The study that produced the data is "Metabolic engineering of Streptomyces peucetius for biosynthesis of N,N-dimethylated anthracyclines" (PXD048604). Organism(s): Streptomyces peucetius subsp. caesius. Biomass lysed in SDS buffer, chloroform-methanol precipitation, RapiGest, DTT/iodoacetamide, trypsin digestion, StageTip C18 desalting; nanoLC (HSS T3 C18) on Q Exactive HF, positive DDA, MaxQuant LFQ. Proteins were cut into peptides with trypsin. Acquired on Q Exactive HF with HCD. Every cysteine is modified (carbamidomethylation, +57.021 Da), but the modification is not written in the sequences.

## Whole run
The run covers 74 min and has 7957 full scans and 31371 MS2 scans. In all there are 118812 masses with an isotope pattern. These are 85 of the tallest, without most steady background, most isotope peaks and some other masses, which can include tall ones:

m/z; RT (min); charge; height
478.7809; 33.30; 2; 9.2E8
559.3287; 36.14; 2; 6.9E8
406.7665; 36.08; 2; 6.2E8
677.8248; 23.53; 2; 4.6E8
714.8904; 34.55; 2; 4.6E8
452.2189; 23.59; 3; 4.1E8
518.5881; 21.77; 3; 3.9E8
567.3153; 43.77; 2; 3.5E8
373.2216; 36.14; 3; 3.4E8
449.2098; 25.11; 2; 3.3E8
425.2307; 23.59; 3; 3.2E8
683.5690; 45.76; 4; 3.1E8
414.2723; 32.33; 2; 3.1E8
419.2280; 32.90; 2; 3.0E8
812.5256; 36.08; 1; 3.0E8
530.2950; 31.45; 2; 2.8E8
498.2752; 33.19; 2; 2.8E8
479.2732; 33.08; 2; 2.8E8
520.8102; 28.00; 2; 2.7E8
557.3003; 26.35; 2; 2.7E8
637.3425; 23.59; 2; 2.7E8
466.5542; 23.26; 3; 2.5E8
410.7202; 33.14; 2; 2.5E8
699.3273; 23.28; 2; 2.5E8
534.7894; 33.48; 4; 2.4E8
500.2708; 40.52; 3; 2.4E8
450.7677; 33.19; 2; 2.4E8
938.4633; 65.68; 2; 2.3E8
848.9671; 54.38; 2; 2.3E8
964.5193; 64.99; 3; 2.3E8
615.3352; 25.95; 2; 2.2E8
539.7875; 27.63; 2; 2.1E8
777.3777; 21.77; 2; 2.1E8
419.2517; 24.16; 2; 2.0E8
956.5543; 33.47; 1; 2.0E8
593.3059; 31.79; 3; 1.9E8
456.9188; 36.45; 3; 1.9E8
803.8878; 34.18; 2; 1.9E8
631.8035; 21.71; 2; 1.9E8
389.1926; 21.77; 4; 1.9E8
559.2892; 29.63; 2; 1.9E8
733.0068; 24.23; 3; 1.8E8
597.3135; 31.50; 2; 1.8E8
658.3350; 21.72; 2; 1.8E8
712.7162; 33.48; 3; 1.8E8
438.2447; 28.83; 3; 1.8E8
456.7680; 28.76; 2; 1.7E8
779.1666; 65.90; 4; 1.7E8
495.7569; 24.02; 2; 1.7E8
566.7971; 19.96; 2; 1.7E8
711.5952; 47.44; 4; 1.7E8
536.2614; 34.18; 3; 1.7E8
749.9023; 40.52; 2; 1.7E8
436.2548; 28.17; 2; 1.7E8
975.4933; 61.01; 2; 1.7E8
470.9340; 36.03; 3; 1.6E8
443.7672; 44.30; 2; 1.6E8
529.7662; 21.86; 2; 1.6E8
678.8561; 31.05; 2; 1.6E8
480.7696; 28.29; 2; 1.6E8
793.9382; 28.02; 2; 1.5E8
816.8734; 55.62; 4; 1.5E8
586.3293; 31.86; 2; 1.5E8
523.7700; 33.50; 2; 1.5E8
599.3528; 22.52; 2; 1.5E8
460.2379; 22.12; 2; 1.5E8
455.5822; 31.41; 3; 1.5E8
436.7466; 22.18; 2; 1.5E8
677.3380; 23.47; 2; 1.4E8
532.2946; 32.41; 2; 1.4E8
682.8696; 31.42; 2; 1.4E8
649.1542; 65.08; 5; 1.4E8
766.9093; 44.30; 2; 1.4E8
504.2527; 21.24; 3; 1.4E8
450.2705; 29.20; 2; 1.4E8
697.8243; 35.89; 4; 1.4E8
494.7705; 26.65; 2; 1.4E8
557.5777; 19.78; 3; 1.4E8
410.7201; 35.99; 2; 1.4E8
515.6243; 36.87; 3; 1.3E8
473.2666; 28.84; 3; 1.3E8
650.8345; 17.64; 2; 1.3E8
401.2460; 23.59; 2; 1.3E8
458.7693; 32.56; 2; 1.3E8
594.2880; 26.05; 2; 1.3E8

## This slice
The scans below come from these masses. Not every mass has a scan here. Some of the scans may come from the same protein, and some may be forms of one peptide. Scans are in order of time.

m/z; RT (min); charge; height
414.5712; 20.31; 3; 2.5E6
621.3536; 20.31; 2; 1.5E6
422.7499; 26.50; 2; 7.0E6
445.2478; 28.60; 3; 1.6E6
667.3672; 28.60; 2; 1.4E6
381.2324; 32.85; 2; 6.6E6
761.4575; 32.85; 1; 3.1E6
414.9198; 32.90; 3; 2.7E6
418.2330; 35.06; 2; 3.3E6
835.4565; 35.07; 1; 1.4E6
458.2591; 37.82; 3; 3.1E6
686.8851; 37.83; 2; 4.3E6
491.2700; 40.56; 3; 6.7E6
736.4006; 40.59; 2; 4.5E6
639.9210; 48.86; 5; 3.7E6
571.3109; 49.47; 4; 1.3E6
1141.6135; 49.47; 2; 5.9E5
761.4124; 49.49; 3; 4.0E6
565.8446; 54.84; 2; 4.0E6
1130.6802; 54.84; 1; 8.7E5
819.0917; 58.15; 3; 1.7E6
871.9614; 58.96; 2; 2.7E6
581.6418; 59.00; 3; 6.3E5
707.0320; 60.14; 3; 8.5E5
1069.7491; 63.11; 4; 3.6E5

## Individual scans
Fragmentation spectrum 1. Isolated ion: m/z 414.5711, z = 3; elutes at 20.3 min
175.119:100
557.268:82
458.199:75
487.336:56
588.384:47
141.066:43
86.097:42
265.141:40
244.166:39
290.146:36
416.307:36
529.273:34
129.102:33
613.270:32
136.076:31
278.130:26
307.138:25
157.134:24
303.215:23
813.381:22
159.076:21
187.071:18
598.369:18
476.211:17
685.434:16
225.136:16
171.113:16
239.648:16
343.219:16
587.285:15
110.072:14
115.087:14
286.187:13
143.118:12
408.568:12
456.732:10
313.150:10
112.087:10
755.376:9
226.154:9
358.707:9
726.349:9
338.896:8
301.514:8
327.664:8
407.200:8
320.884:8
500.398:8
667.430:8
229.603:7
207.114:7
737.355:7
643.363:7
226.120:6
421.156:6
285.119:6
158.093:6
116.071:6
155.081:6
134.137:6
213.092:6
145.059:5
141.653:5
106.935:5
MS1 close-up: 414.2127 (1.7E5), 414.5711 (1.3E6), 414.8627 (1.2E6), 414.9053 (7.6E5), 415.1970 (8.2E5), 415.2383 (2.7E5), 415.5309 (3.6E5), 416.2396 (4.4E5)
Peak identities: 175.119 is y1, 303.215 is y2, 487.336 is y4, 588.384 is y5, 685.434 is y6, 343.219 is y6^2, 187.071 is b2, 458.199 is b4, 229.603 is b4^2, 557.268 is b5, 327.664 is b6^2, 755.376 is b7, 158.093 is y1-NH3, 286.187 is y2-NH3, 667.430 is y6-H2O, 737.355 is b7-H2O, 159.076 is a2, 529.273 is a5, 408.568 is p-H2O^3, 86.097 is Imm-L/I, 112.087 is Imm-R-NH3
Ranked matches:
#1 ADRDVPTAIKR (confidence 99%)
Another precursor seems to contribute: ADGSVSIHADDR (3+), giving 290.146 is y2, 476.211 is y4, 613.270 is y5, 726.349 is y6, 813.381 is y7

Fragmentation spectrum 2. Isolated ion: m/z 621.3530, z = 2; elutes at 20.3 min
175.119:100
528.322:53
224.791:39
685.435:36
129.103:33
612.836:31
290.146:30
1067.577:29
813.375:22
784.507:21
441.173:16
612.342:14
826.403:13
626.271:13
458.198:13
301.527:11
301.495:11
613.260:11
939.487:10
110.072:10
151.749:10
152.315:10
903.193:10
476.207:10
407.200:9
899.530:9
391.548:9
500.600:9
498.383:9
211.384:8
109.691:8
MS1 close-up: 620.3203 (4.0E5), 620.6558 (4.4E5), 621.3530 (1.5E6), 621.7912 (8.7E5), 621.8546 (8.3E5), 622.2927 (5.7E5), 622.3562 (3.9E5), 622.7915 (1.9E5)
The same neutral mass as scan 1, at another charge and at about the same time. Shared peaks include scan 1's b4, y1 and y6.
Peak identities: 175.119 is y1, 685.435 is y6, 784.507 is y7, 899.530 is y8, 528.322 is y9^2, 458.198 is b4, 826.403 is b8, 939.487 is b9, 1067.577 is b10, 441.173 is b4-NH3, 612.342 is p-H2O^2, 612.836 is p-NH3^2
Ranked matches:
#1 ADRDVPTAIKR (confidence 99%)

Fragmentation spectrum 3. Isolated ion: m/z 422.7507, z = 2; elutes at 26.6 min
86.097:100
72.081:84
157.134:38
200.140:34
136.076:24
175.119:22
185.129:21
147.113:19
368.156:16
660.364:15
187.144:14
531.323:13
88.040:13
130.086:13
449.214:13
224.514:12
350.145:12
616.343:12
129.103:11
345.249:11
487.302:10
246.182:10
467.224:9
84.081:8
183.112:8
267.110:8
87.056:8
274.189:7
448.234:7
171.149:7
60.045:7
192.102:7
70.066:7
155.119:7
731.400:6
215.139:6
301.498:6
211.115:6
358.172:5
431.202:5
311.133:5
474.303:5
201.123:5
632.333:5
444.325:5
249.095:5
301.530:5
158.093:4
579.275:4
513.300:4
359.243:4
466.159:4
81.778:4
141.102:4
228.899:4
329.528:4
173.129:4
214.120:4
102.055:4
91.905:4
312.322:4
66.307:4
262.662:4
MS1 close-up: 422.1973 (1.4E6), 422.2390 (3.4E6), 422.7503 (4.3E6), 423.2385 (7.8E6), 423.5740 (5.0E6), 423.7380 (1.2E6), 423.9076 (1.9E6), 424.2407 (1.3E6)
Peak identities: 175.119 is y1, 274.189 is y2, 474.303 is y4, 531.323 is y5, 660.364 is y6, 731.400 is y7, 185.129 is b2, 158.093 is y1-NH3, 157.134 is a2, 173.129 is int. SI-CO, 183.112 is int. SI-H2O, 201.123 is int. SI, 60.045 is Imm-S, 72.081 is Imm-V, 86.097 is Imm-L/I, 102.055 is Imm-E
Ranked matches:
#1 LAEGSIVR (confidence 90%)

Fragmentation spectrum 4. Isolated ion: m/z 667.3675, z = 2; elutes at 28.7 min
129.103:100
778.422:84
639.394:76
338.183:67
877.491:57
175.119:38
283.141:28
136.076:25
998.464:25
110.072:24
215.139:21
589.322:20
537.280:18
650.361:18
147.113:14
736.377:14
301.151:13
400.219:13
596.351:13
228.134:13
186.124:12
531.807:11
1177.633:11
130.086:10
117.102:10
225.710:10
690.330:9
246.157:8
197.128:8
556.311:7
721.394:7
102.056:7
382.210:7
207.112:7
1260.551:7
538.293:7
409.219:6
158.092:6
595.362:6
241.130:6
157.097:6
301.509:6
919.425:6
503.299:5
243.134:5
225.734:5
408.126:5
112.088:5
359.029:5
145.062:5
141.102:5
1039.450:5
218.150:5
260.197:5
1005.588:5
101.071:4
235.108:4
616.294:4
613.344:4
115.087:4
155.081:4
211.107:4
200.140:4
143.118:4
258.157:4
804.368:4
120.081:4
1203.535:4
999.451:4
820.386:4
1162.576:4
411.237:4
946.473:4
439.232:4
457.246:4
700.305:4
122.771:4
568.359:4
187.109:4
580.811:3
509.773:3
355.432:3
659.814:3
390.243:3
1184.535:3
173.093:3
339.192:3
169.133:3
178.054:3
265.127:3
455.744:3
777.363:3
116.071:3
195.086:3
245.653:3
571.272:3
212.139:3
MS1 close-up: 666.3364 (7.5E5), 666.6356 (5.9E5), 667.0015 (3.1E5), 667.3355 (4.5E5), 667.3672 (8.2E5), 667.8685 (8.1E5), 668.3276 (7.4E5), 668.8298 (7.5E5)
Peak identities: 175.119 is y1, 246.157 is y2, 409.219 is y3, 537.280 is y4, 650.361 is y5, 721.394 is y6, 778.422 is y7, 877.491 is y8, 1005.588 is y9, 503.299 is y9^2, 531.807 is y10^2, 1177.633 is y11, 589.322 is y11^2, 157.097 is b2, 457.246 is b5, 556.311 is b6, 158.092 is y1-NH3, 580.811 is y11-NH3^2, 439.232 is b5-H2O, 538.293 is b6-H2O, 129.103 is a2, 186.124 is int. GK, 207.112 is int. YA-CO, 228.134 is int. VGA, 235.108 is int. YA, 301.151 is int. DGK, 400.219 is int. VDGK, 101.071 is Imm-Q, 112.088 is Imm-R-NH3, 136.076 is Imm-Y
Ranked matches:
#1 GVDGKVGAIQYAR (confidence 99%)

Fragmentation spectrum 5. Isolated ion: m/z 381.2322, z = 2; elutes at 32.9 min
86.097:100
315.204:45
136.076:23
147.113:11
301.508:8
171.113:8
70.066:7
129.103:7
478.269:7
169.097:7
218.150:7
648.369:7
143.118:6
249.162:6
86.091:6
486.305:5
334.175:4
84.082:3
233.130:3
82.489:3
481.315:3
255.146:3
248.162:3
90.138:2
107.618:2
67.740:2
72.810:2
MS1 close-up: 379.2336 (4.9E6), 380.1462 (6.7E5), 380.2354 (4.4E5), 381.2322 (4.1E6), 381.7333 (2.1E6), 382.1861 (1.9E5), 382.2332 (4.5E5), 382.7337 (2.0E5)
Peak identities: 147.113 is y1, 218.150 is y2, 315.204 is y3, 478.269 is y4, 648.369 is y6, 171.113 is b2, 129.103 is y1-H2O, 143.118 is a2, 169.097 is int. PA, 334.175 is int. GLY, 70.066 is Imm-P, 84.082 is Imm-K-NH3, 86.097 is Imm-L/I, 136.076 is Imm-Y
Ranked matches:
#1 LGLYPAK (confidence 99%)

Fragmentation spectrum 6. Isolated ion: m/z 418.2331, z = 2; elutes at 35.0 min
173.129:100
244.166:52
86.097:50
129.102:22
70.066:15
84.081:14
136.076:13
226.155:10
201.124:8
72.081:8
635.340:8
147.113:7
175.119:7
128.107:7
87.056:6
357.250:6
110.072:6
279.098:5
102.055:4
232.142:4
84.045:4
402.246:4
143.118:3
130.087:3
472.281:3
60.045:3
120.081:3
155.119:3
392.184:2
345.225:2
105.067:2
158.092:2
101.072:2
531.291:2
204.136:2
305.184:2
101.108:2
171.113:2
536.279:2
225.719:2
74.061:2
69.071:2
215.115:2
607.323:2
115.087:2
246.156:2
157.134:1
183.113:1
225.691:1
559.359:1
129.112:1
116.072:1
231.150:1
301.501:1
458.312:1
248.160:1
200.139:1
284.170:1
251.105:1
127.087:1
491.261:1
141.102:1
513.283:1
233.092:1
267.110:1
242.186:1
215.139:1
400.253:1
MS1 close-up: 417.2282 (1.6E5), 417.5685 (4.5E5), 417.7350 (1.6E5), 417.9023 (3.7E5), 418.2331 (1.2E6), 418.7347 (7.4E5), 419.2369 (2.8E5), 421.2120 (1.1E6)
Peak identities: 147.113 is y1, 244.166 is y2, 357.250 is y3, 472.281 is y4, 635.340 is y5, 201.124 is b2, 129.102 is y1-H2O, 130.087 is y1-NH3, 226.155 is y2-H2O, 183.113 is b2-H2O, 60.045 is a1, 173.129 is a2, 251.105 is int. YD-CO, 279.098 is int. YD, 392.184 is int. IYD, 70.066 is Imm-P, 84.081 is Imm-K-NH3, 86.097 is Imm-L/I, 101.108 is Imm-K, 136.076 is Imm-Y
Ranked matches:
#1 SIYDIPK (confidence 99%)

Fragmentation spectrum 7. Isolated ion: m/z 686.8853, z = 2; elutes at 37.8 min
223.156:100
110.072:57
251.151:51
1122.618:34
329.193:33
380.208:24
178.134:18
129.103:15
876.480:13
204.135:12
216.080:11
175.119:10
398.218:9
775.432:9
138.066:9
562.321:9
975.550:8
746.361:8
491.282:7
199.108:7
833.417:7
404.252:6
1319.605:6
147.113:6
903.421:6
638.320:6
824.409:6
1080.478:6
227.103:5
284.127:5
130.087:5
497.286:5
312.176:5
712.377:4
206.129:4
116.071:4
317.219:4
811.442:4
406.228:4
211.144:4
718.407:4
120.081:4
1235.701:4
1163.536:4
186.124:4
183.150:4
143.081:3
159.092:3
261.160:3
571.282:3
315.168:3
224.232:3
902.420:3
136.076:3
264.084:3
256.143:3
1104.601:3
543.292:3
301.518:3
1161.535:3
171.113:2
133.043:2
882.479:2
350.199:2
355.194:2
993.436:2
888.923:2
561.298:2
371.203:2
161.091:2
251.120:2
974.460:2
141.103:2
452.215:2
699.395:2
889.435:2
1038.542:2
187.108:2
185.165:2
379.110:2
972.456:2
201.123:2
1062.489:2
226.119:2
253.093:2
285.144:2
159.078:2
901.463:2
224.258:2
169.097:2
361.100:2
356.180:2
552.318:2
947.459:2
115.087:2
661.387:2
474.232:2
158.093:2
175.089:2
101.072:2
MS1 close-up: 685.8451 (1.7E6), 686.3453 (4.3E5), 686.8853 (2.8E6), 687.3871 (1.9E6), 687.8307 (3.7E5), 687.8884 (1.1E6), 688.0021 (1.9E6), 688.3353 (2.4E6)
Peak identities: 147.113 is y1, 204.135 is y2, 317.219 is y3, 404.252 is y4, 491.282 is y5, 562.321 is y6, 661.387 is y7, 718.407 is y8, 775.432 is y9, 876.480 is y10, 975.550 is y11, 1122.618 is y12, 1235.701 is y13, 251.151 is b2, 398.218 is b3, 497.286 is b4, 712.377 is b7, 811.442 is b8, 406.228 is b8^2, 882.479 is b9, 129.103 is y1-H2O, 130.087 is y1-NH3, 186.124 is y2-H2O, 187.108 is y2-NH3, 1104.601 is y12-H2O, 380.208 is b3-H2O, 1038.542 is b11-H2O, 223.156 is a2, 159.078 is int. TG, 171.113 is int. VA, 201.123 is int. VT, 261.160 is int. IF, 315.168 is int. VTGG, 110.072 is Imm-H, 120.081 is Imm-F
Ranked matches:
#1 HIFVTGGVASSLGK (confidence 99%)

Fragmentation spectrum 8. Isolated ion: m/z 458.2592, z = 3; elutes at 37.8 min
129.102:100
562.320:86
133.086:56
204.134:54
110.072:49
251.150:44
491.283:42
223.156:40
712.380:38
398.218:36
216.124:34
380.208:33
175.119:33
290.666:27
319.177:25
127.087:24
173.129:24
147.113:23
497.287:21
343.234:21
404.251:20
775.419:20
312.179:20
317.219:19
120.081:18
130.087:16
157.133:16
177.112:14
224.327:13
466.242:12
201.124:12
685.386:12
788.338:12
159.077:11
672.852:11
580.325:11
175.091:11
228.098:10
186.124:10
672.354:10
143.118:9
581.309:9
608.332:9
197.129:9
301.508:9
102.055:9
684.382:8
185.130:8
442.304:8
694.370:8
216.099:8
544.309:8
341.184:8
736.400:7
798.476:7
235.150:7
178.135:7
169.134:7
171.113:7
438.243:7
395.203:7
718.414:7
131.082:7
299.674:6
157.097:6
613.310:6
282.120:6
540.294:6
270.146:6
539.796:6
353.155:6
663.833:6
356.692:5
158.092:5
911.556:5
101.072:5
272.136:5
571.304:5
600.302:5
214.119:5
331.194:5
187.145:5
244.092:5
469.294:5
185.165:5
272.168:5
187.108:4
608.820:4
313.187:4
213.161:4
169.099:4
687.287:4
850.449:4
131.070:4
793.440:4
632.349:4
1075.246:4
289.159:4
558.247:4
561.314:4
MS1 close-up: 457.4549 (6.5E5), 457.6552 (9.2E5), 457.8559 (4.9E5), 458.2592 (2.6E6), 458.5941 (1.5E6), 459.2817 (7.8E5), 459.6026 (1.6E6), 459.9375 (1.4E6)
The same neutral mass as scan 7, at another charge and at about the same time. Shared peaks include that scan's b7, y1, y2, y3, y4, y5, y6 and y8.
Peak identities: 147.113 is y1, 204.134 is y2, 317.219 is y3, 404.251 is y4, 491.283 is y5, 562.320 is y6, 331.194 is y7^2, 718.414 is y8, 251.150 is b2, 398.218 is b3, 497.287 is b4, 299.674 is b5^2, 712.380 is b7, 356.692 is b7^2, 129.102 is y1-H2O, 130.087 is y1-NH3, 186.124 is y2-H2O, 187.108 is y2-NH3, 544.309 is y6-H2O, 380.208 is b3-H2O, 580.325 is b5-H2O, 290.666 is b5-H2O^2, 319.177 is b6-H2O^2, 694.370 is b7-H2O, 793.440 is b8-H2O, 223.156 is a2, 469.294 is a4, 684.382 is a7, 131.082 is int. TG-CO, 143.118 is int. VA-CO, 157.097 is int. GV, 159.077 is int. TG, 171.113 is int. VA, 173.129 is int. VT-CO, 201.124 is int. VT, 214.119 is int. GGV, 216.099 is int. TGG, 110.072 is Imm-H, 120.081 is Imm-F
Ranked matches:
#1 HIFVTGGVASSLGK (confidence 99%)

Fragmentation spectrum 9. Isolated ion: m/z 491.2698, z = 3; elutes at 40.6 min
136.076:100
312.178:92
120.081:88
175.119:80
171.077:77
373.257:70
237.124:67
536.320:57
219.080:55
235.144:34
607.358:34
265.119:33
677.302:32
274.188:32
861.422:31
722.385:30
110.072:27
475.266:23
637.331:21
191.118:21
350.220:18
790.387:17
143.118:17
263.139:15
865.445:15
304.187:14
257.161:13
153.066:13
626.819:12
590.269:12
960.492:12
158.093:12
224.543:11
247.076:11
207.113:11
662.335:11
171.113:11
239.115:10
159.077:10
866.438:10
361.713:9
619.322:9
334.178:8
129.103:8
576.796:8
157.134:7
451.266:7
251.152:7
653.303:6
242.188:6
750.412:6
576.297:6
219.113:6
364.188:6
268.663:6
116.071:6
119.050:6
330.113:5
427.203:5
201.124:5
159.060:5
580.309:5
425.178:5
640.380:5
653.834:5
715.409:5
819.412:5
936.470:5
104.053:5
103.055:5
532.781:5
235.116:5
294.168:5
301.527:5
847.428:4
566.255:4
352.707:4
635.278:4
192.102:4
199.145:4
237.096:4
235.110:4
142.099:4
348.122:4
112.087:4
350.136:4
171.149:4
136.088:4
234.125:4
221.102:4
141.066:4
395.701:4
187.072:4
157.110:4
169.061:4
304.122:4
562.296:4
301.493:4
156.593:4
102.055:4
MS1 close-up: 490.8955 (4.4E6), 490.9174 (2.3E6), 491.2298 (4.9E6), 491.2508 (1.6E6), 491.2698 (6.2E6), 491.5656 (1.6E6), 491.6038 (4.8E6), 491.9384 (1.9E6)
Peak identities: 175.119 is y1, 274.188 is y2, 373.257 is y3, 536.320 is y4, 268.663 is y4^2, 607.358 is y5, 304.187 is y5^2, 722.385 is y6, 350.220 is b3, 451.266 is b4, 580.309 is b5, 637.331 is b6, 750.412 is b7, 865.445 is b8, 936.470 is b9, 157.110 is y1-H2O, 158.093 is y1-NH3, 257.161 is y2-NH3, 562.296 is b5-H2O, 619.322 is b6-H2O, 847.428 is b8-H2O, 334.178 is int. AYV, 350.136 is int. DAY, 425.178 is int. HTEG, 102.055 is Imm-E, 110.072 is Imm-H, 112.087 is Imm-R-NH3, 136.076 is Imm-Y
Ranked matches:
#1 VLHTEGLDAYVVR (confidence 99%)
Another precursor seems to contribute: DMTYVALSYDHR (3+), giving 247.076 is b2, 312.178 is y2, 348.122 is b3, 427.203 is y3, 590.269 is y4, 677.302 is y5, 790.387 is y6, 861.422 is y7, 960.492 is y8

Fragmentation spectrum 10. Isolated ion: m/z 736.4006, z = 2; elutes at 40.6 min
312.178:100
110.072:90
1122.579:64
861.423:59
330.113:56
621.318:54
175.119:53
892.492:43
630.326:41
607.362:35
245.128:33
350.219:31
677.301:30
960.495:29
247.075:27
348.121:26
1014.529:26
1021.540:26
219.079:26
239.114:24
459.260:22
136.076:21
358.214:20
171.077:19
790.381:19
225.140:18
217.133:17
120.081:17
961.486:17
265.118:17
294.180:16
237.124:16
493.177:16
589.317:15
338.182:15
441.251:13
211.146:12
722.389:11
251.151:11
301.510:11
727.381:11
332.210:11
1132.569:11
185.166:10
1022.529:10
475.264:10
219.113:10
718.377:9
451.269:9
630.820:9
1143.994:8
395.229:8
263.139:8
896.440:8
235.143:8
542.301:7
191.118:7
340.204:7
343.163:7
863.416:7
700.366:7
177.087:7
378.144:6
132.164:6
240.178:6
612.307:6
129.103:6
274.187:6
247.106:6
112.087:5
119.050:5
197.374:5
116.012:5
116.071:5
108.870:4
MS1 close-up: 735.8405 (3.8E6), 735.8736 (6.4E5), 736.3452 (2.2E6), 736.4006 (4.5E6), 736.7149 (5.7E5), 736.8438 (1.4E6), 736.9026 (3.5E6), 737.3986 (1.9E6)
The same neutral mass as scan 9, in a different charge state and at about the same time. The peaks in common include that scan's b3, b4, y1, y2, y5 and y6.
Peak identities: 175.119 is y1, 274.187 is y2, 607.362 is y5, 722.389 is y6, 892.492 is y8, 1021.540 is y9, 1122.579 is y10, 630.326 is y11^2, 350.219 is b3, 451.269 is b4, 621.318 is y11-H2O^2, 332.210 is b3-H2O, 185.166 is a2, 727.381 is p-H2O^2, 110.072 is Imm-H, 112.087 is Imm-R-NH3, 136.076 is Imm-Y
Ranked matches:
#1 VLHTEGLDAYVVR (confidence 99%)

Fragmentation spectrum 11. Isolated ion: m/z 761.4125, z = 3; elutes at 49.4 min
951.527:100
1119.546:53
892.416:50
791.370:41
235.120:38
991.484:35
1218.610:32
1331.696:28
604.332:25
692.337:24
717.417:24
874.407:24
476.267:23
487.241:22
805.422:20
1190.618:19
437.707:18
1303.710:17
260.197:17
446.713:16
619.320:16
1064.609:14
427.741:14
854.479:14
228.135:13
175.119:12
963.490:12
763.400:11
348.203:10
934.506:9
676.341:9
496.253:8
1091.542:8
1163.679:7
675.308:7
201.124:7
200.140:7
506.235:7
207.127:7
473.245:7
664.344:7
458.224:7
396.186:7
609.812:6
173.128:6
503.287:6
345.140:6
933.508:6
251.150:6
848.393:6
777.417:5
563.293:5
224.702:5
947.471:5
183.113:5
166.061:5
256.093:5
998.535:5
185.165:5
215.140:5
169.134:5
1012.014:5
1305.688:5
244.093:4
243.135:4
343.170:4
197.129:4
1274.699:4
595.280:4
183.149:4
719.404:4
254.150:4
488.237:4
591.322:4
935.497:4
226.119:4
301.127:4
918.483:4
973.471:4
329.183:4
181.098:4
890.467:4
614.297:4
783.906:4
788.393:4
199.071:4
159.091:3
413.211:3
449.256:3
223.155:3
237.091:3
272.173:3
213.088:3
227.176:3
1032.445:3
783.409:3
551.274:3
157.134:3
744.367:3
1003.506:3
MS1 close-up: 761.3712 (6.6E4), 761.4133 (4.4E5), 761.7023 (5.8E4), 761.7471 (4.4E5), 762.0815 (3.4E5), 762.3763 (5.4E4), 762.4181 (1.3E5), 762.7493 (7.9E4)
Peak identities: 260.197 is y2, 503.287 is y4, 604.332 is y5, 717.417 is y6, 854.479 is y7, 427.741 is y7^2, 951.527 is y8, 476.267 is y8^2, 1064.609 is y9, 1163.679 is y10, 343.170 is b3, 506.235 is b4, 619.320 is b5, 676.341 is b6, 791.370 is b7, 396.186 is b7^2, 892.416 is b8, 446.713 is b8^2, 991.484 is b9, 496.253 is b9^2, 1119.546 is b10, 1218.610 is b11, 609.812 is b11^2, 1331.696 is b12, 783.409 is b14^2, 890.467 is b16^2, 1012.014 is b18^2, 933.508 is y8-H2O, 934.506 is y8-NH3, 1274.699 is y11-NH3, 874.407 is b8-H2O, 437.707 is b8-H2O^2, 973.471 is b9-H2O, 487.241 is b9-H2O^2, 551.274 is b10-H2O^2, 1003.506 is b18-NH3^2, 591.322 is a5, 963.490 is a9, 1091.542 is a10, 1190.618 is a11, 1303.710 is a12, 173.128 is int. TV-CO, 183.113 is int. TV-H2O, 197.129 is int. IT-H2O, 200.140 is int. VQ-CO, 201.124 is int. TV, 215.140 is int. IT, 223.155 is int. HI-CO, 228.135 is int. VQ, 235.120 is int. PH, 243.135 is int. EI, 244.093 is int. NE, 251.150 is int. HI, 329.183 is int. TVQ, 345.140 is int. TNE, 348.203 is int. IPH, 458.224 is int. ITNE, 563.293 is int. PHITN, 692.337 is int. PHITNE, 783.906 is b14^2 13C
Ranked matches:
#1 RGEYLGDTVQVIPHITNEIK (confidence 99%)

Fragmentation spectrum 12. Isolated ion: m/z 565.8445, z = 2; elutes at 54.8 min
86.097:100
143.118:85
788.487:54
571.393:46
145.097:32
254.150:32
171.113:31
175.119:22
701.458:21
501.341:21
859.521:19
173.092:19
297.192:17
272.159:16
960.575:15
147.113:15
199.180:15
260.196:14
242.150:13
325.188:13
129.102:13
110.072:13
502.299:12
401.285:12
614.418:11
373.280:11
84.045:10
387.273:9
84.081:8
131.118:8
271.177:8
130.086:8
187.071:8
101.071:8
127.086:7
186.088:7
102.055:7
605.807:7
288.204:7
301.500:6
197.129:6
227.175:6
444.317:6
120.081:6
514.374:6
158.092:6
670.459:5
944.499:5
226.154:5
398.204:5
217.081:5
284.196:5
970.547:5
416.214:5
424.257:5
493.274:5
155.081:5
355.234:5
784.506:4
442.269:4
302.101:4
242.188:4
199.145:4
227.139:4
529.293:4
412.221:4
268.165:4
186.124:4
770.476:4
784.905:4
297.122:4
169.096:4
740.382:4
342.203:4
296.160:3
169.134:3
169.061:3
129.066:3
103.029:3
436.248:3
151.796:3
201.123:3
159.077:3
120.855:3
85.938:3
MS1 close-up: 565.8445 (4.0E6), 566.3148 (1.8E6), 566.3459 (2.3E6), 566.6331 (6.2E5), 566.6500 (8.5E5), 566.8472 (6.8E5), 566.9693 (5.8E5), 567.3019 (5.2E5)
Peak identities: 147.113 is y1, 260.196 is y2, 373.280 is y3, 444.317 is y4, 501.341 is y5, 614.418 is y6, 701.458 is y7, 788.487 is y8, 859.521 is y9, 960.575 is y10, 171.113 is b2, 272.159 is b3, 129.102 is y1-H2O, 130.086 is y1-NH3, 242.188 is y2-H2O, 770.476 is y8-H2O, 254.150 is b3-H2O, 325.188 is b4-H2O, 412.221 is b5-H2O, 740.382 is b9-H2O, 143.118 is a2, 101.071 is int. GA-CO, 129.066 is int. GA, 145.097 is int. TA-CO, 155.081 is int. TA-H2O, 159.077 is int. AS, 173.092 is int. TA, 201.123 is int. SL, 242.150 is int. LGA, 355.234 is int. LGAL, 84.081 is Imm-K-NH3, 86.097 is Imm-L/I
Ranked matches:
#1 GLTASSLGALLK (confidence 99%)
Another precursor seems to contribute: LLDEGQAGENVGLLLR (3+), giving 175.119 is y1, 227.175 is b2, 288.204 is y2, 342.203 is b3, 401.285 is y3, 514.374 is y4, 571.393 is y5, 670.459 is y6, 784.506 is y7

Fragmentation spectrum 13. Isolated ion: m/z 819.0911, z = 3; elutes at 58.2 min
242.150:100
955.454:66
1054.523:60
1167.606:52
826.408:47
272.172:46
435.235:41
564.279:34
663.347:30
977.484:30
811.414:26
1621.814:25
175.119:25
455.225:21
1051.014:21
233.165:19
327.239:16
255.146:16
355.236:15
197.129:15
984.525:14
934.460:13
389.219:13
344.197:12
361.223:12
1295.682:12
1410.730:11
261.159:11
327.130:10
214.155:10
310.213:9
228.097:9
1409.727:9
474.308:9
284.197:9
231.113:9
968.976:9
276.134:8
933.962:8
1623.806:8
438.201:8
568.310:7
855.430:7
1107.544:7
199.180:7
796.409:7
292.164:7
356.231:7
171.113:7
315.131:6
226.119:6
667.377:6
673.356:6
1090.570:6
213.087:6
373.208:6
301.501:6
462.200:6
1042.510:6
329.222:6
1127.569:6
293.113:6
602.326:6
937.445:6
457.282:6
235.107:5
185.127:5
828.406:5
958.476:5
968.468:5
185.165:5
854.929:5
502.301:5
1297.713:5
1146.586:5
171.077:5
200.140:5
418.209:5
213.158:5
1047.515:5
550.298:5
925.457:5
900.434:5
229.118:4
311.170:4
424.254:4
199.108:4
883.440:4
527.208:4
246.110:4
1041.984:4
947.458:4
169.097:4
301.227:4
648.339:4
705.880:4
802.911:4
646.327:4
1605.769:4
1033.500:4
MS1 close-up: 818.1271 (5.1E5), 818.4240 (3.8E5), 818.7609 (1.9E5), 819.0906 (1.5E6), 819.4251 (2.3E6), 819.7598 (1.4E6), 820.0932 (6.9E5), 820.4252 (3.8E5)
Peak identities: 175.119 is y1, 272.172 is y2, 435.235 is y3, 564.279 is y4, 663.347 is y5, 826.408 is y6, 955.454 is y7, 1054.523 is y8, 1167.606 is y9, 1409.727 is y11, 1621.814 is y13, 811.414 is y13^2, 854.929 is y14^2, 933.962 is y16^2, 977.484 is y17^2, 1051.014 is y18^2, 1107.544 is y19^2, 242.150 is b3, 355.236 is b4, 502.301 is b5, 255.146 is y2-NH3, 418.209 is y3-NH3, 646.327 is y5-NH3, 937.445 is y7-H2O, 802.911 is y13-NH3^2, 925.457 is y16-NH3^2, 968.468 is y17-H2O^2, 968.976 is y17-NH3^2, 1042.510 is y18-NH3^2, 214.155 is a3, 327.239 is a4, 474.308 is a5, 171.113 is int. GI, 185.165 is int. LV-CO, 213.087 is int. PD, 213.158 is int. LV, 228.097 is int. SGT-H2O, 229.118 is int. VE, 233.165 is int. LF-CO, 235.107 is int. FS, 246.110 is int. SGT, 261.159 is int. LF, 284.197 is int. GIL, 293.113 is int. EY, 327.130 is int. PDN, 356.231 is int. NKL, 455.225 is int. PDNK, 568.310 is int. PDNKL, 667.377 is int. PDNKLV, 855.430 is y14^2 13C, 934.460 is y16^2 13C, 1410.730 is y11 13C
Ranked matches:
#1 AGILFSGTSPDNKLVEYVEYPR (confidence 99%)

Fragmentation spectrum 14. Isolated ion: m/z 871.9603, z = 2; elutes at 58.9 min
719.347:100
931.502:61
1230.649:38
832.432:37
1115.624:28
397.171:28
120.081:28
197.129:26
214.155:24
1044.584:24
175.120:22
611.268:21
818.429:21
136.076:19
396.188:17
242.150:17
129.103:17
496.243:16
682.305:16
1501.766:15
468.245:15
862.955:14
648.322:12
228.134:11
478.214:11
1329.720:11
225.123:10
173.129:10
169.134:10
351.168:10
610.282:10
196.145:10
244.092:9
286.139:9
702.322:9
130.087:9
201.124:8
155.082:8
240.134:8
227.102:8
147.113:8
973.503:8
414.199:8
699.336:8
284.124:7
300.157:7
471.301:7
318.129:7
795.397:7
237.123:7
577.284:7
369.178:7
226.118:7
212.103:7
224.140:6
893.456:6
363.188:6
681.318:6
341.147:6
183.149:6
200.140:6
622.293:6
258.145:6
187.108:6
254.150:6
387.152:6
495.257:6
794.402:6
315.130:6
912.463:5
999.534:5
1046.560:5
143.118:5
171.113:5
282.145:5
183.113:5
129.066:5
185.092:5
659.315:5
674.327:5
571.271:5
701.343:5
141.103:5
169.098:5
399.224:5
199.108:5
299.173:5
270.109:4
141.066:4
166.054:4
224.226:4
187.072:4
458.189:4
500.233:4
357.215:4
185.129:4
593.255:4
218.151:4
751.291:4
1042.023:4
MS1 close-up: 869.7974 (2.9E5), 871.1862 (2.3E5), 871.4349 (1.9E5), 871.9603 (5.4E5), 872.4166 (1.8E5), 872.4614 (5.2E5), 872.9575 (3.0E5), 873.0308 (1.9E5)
Peak identities: 175.120 is y1, 622.293 is y6, 719.347 is y7, 832.432 is y8, 931.502 is y9, 1044.584 is y10, 1115.624 is y11, 1230.649 is y12, 1329.720 is y13, 1501.766 is y15, 242.150 is b2, 299.173 is b3, 414.199 is b4, 699.336 is b7, 701.343 is y7-H2O, 702.322 is y7-NH3, 224.140 is b2-H2O, 225.123 is b2-NH3, 282.145 is b3-NH3, 396.188 is b4-H2O, 397.171 is b4-NH3, 495.257 is b5-H2O, 496.243 is b5-NH3, 610.282 is b6-H2O, 611.268 is b6-NH3, 681.318 is b7-H2O, 682.305 is b7-NH3, 794.402 is b8-H2O, 795.397 is b8-NH3, 214.155 is a2, 862.955 is p-H2O^2, 143.118 is int. LG-CO, 155.082 is int. PG, 171.113 is int. LG, 185.129 is int. AI, 187.072 is int. DA, 212.103 is int. PGG, 286.139 is int. LGD, 300.157 is int. DAI, 387.152 is int. GDVD, 399.224 is int. VDAI, 120.081 is Imm-F
Ranked matches:
#1 QLGDVDAIVIPGGFGER (confidence 99%)

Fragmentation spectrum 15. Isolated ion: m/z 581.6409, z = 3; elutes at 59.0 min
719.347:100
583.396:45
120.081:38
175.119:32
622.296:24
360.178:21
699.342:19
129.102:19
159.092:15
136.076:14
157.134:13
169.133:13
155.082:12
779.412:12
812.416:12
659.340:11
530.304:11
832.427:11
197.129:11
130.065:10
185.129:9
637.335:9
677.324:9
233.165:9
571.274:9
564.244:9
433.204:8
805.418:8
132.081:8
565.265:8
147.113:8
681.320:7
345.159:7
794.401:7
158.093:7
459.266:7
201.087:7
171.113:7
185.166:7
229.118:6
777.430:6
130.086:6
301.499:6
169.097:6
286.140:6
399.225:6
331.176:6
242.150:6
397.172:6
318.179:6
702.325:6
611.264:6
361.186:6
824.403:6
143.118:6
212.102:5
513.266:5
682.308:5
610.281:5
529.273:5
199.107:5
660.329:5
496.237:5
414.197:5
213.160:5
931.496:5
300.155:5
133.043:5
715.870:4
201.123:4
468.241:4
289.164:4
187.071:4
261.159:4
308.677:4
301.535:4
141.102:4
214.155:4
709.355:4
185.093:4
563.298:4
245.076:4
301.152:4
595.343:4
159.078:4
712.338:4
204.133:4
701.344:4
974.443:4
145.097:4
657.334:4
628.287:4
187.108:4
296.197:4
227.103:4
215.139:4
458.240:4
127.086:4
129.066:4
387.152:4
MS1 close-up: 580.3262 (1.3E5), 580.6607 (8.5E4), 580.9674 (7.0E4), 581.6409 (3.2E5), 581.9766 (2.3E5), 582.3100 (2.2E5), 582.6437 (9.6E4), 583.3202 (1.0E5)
The same neutral mass as scan 14, in a different charge state and at about the same time. Shared peaks include that scan's b2, b4, b7, y1, y6, y7, y8 and y9.
Peak identities: 175.119 is y1, 361.186 is y3, 565.265 is y5, 622.296 is y6, 719.347 is y7, 360.178 is y7^2, 832.427 is y8, 931.496 is y9, 242.150 is b2, 414.197 is b4, 513.266 is b5, 628.287 is b6, 699.342 is b7, 812.416 is b8, 158.093 is y1-NH3, 701.344 is y7-H2O, 702.325 is y7-NH3, 397.172 is b4-NH3, 496.237 is b5-NH3, 610.281 is b6-H2O, 611.264 is b6-NH3, 681.320 is b7-H2O, 682.308 is b7-NH3, 794.401 is b8-H2O, 214.155 is a2, 127.086 is int. PG-CO, 143.118 is int. LG-CO, 155.082 is int. PG, 157.134 is int. AI-CO, 159.078 is int. DA-CO, 171.113 is int. LG, 185.129 is int. AI, 185.166 is int. IV-CO, 187.071 is int. DA, 212.102 is int. PGG, 213.160 is int. IV, 286.140 is int. LGD, 300.155 is int. DAI, 387.152 is int. GDVD, 399.225 is int. VDAI, 120.081 is Imm-F
Ranked matches:
#1 QLGDVDAIVIPGGFGER (confidence 99%)

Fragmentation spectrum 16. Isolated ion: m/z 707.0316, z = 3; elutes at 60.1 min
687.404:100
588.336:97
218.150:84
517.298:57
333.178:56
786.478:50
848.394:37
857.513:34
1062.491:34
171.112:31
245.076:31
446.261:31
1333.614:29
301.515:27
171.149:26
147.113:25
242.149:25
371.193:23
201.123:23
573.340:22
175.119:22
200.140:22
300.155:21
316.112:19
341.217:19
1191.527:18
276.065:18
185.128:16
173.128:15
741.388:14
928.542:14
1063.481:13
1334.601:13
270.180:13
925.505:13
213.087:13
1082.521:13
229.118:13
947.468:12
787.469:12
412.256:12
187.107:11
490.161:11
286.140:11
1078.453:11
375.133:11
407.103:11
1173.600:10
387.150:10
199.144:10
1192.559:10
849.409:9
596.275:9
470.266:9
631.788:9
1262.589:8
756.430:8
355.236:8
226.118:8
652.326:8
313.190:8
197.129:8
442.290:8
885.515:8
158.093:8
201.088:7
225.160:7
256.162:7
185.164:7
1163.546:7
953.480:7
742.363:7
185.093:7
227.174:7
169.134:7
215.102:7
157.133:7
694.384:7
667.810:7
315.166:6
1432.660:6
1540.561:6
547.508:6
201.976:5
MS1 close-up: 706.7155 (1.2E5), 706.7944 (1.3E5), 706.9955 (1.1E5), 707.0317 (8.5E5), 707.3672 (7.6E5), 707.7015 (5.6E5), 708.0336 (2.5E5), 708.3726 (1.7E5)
Peak identities: 147.113 is y1, 218.150 is y2, 333.178 is y3, 446.261 is y4, 517.298 is y5, 588.336 is y6, 687.404 is y7, 786.478 is y8, 857.513 is y9, 928.542 is y10, 573.340 is b5, 848.394 is b7, 947.468 is b8, 1062.491 is b9, 1191.527 is b10, 596.275 is b10^2, 1262.589 is b11, 631.788 is b11^2, 1333.614 is b12, 1432.660 is b13, 200.140 is y2-H2O, 201.123 is y2-NH3, 315.166 is y3-H2O, 225.160 is b2-NH3, 1163.546 is a10, 157.133 is int. AI-CO, 171.112 is int. AV, 171.149 is int. VV-CO, 185.128 is int. AI, 187.107 is int. DV-CO, 199.144 is int. VV, 201.088 is int. EA, 215.102 is int. DV, 229.118 is int. ID, 242.149 is int. AAV, 245.076 is int. DE, 270.180 is int. AVV, 276.065 is int. CD, 300.155 is int. AID, 316.112 is int. DEA, 341.217 is int. AAVV, 355.236 is int. VAAI, 371.193 is int. EAAV, 375.133 is int. CDV, 387.150 is int. DEAA, 407.103 is int. MCD, 490.161 is int. CDVD
Ranked matches:
#1 KISLMCDVDEAAVVAAIDAK (confidence 99%)

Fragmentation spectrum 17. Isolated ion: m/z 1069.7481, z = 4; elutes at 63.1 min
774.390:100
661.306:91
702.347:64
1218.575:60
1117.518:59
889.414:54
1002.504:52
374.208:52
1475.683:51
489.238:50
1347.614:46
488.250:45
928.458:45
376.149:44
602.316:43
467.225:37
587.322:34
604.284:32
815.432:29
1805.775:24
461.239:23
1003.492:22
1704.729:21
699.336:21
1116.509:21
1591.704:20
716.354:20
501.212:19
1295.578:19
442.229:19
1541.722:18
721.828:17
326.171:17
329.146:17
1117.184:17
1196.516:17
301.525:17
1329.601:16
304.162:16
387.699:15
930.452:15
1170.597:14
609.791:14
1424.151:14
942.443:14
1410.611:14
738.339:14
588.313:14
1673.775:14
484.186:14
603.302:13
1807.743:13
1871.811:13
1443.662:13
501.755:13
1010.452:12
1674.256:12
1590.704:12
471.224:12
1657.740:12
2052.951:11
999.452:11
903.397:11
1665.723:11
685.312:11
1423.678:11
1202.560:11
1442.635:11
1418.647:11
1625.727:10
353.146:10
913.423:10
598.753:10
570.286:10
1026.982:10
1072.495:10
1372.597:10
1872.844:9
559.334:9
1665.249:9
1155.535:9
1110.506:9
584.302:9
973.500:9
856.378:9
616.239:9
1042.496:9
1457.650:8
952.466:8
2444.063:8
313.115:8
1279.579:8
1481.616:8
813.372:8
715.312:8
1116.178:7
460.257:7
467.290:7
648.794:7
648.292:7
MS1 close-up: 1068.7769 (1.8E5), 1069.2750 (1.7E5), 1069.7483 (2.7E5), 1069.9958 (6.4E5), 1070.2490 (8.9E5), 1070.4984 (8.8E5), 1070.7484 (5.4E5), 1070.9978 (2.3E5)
Peak identities: 304.162 is y2, 467.225 is y3, 604.284 is y4, 661.306 is y5, 774.390 is y6, 387.699 is y6^2, 889.414 is y7, 1002.504 is y8, 501.755 is y8^2, 1117.518 is y9, 1218.575 is y10, 609.791 is y10^2, 1347.614 is y11, 1418.647 is y12, 1475.683 is y13, 738.339 is y13^2, 1590.704 is y14, 1704.729 is y15, 1805.775 is y16, 903.397 is y16^2, 1423.678 is y25^2, 1673.775 is y30^2, 1116.178 is y30^3, 326.171 is b3, 489.238 is b4, 602.316 is b5, 716.354 is b6, 815.432 is b7, 930.452 is b8, 1329.601 is y11-H2O, 1457.650 is y13-H2O, 1665.249 is y30-NH3^2, 471.224 is b4-H2O, 584.302 is b5-H2O, 699.336 is b6-NH3, 913.423 is b8-NH3, 1657.740 is b15-NH3, 461.239 is a4, 329.146 is int. NVD, 374.208 is int. PYL, 376.149 is int. DPY, 442.229 is int. LNVD, 488.250 is int. PYLN, 501.212 is int. PGTMN, 587.322 is int. PYLNV, 702.347 is int. PYLNVD, 1116.509 is y30^3 13C, 1591.704 is y14 13C
Ranked matches:
#1 LDPYLNVDPGTMNPFQHGEVFVTNDGAETDLDIGHYER (confidence 99%)

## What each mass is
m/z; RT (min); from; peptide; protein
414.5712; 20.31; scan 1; ADRDVPTAIKR; pyrG
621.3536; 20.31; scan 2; ADRDVPTAIKR; pyrG
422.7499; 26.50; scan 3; LAEGSIVR; pyrG
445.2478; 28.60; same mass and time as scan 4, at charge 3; GVDGKVGAIQYAR; pyrG
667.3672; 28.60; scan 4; GVDGKVGAIQYAR; pyrG
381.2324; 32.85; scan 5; LGLYPAK; pyrG
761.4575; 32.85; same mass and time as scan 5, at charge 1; LGLYPAK; pyrG
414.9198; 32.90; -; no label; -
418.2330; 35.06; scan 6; SIYDIPK; pyrG
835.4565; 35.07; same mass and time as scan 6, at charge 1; SIYDIPK; pyrG
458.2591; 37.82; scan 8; HIFVTGGVASSLGK; pyrG
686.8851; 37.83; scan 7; HIFVTGGVASSLGK; pyrG
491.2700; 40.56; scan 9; VLHTEGLDAYVVR; pyrG
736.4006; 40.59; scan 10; VLHTEGLDAYVVR; pyrG
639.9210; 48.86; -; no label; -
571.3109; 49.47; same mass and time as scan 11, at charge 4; RGEYLGDTVQVIPHITNEIK; pyrG
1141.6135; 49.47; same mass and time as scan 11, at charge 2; RGEYLGDTVQVIPHITNEIK; pyrG
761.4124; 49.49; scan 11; RGEYLGDTVQVIPHITNEIK; pyrG
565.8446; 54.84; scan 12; GLTASSLGALLK; pyrG
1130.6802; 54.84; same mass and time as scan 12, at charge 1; GLTASSLGALLK; pyrG
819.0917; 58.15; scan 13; AGILFSGTSPDNKLVEYVEYPR; pyrG
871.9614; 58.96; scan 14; QLGDVDAIVIPGGFGER; pyrG
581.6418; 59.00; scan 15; QLGDVDAIVIPGGFGER; pyrG
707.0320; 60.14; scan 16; KISLMCDVDEAAVVAAIDAK; pyrG
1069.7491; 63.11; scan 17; LDPYLNVDPGTMNPFQHGEVFVTNDGAETDLDIGHYER; pyrG

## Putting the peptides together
- Scans 1, 2, 3, 4, 5, 6, 7, 8, 9, 10, 11, 12, 13, 14, 15, 16 and 17: 13 peptides of CTP synthase (pyrG, A0ABY6I309). These scans cover residues 5-30, 41-78, 105-124, 213-263, 343-372, 438-452 and 483-504 of its 544 residues.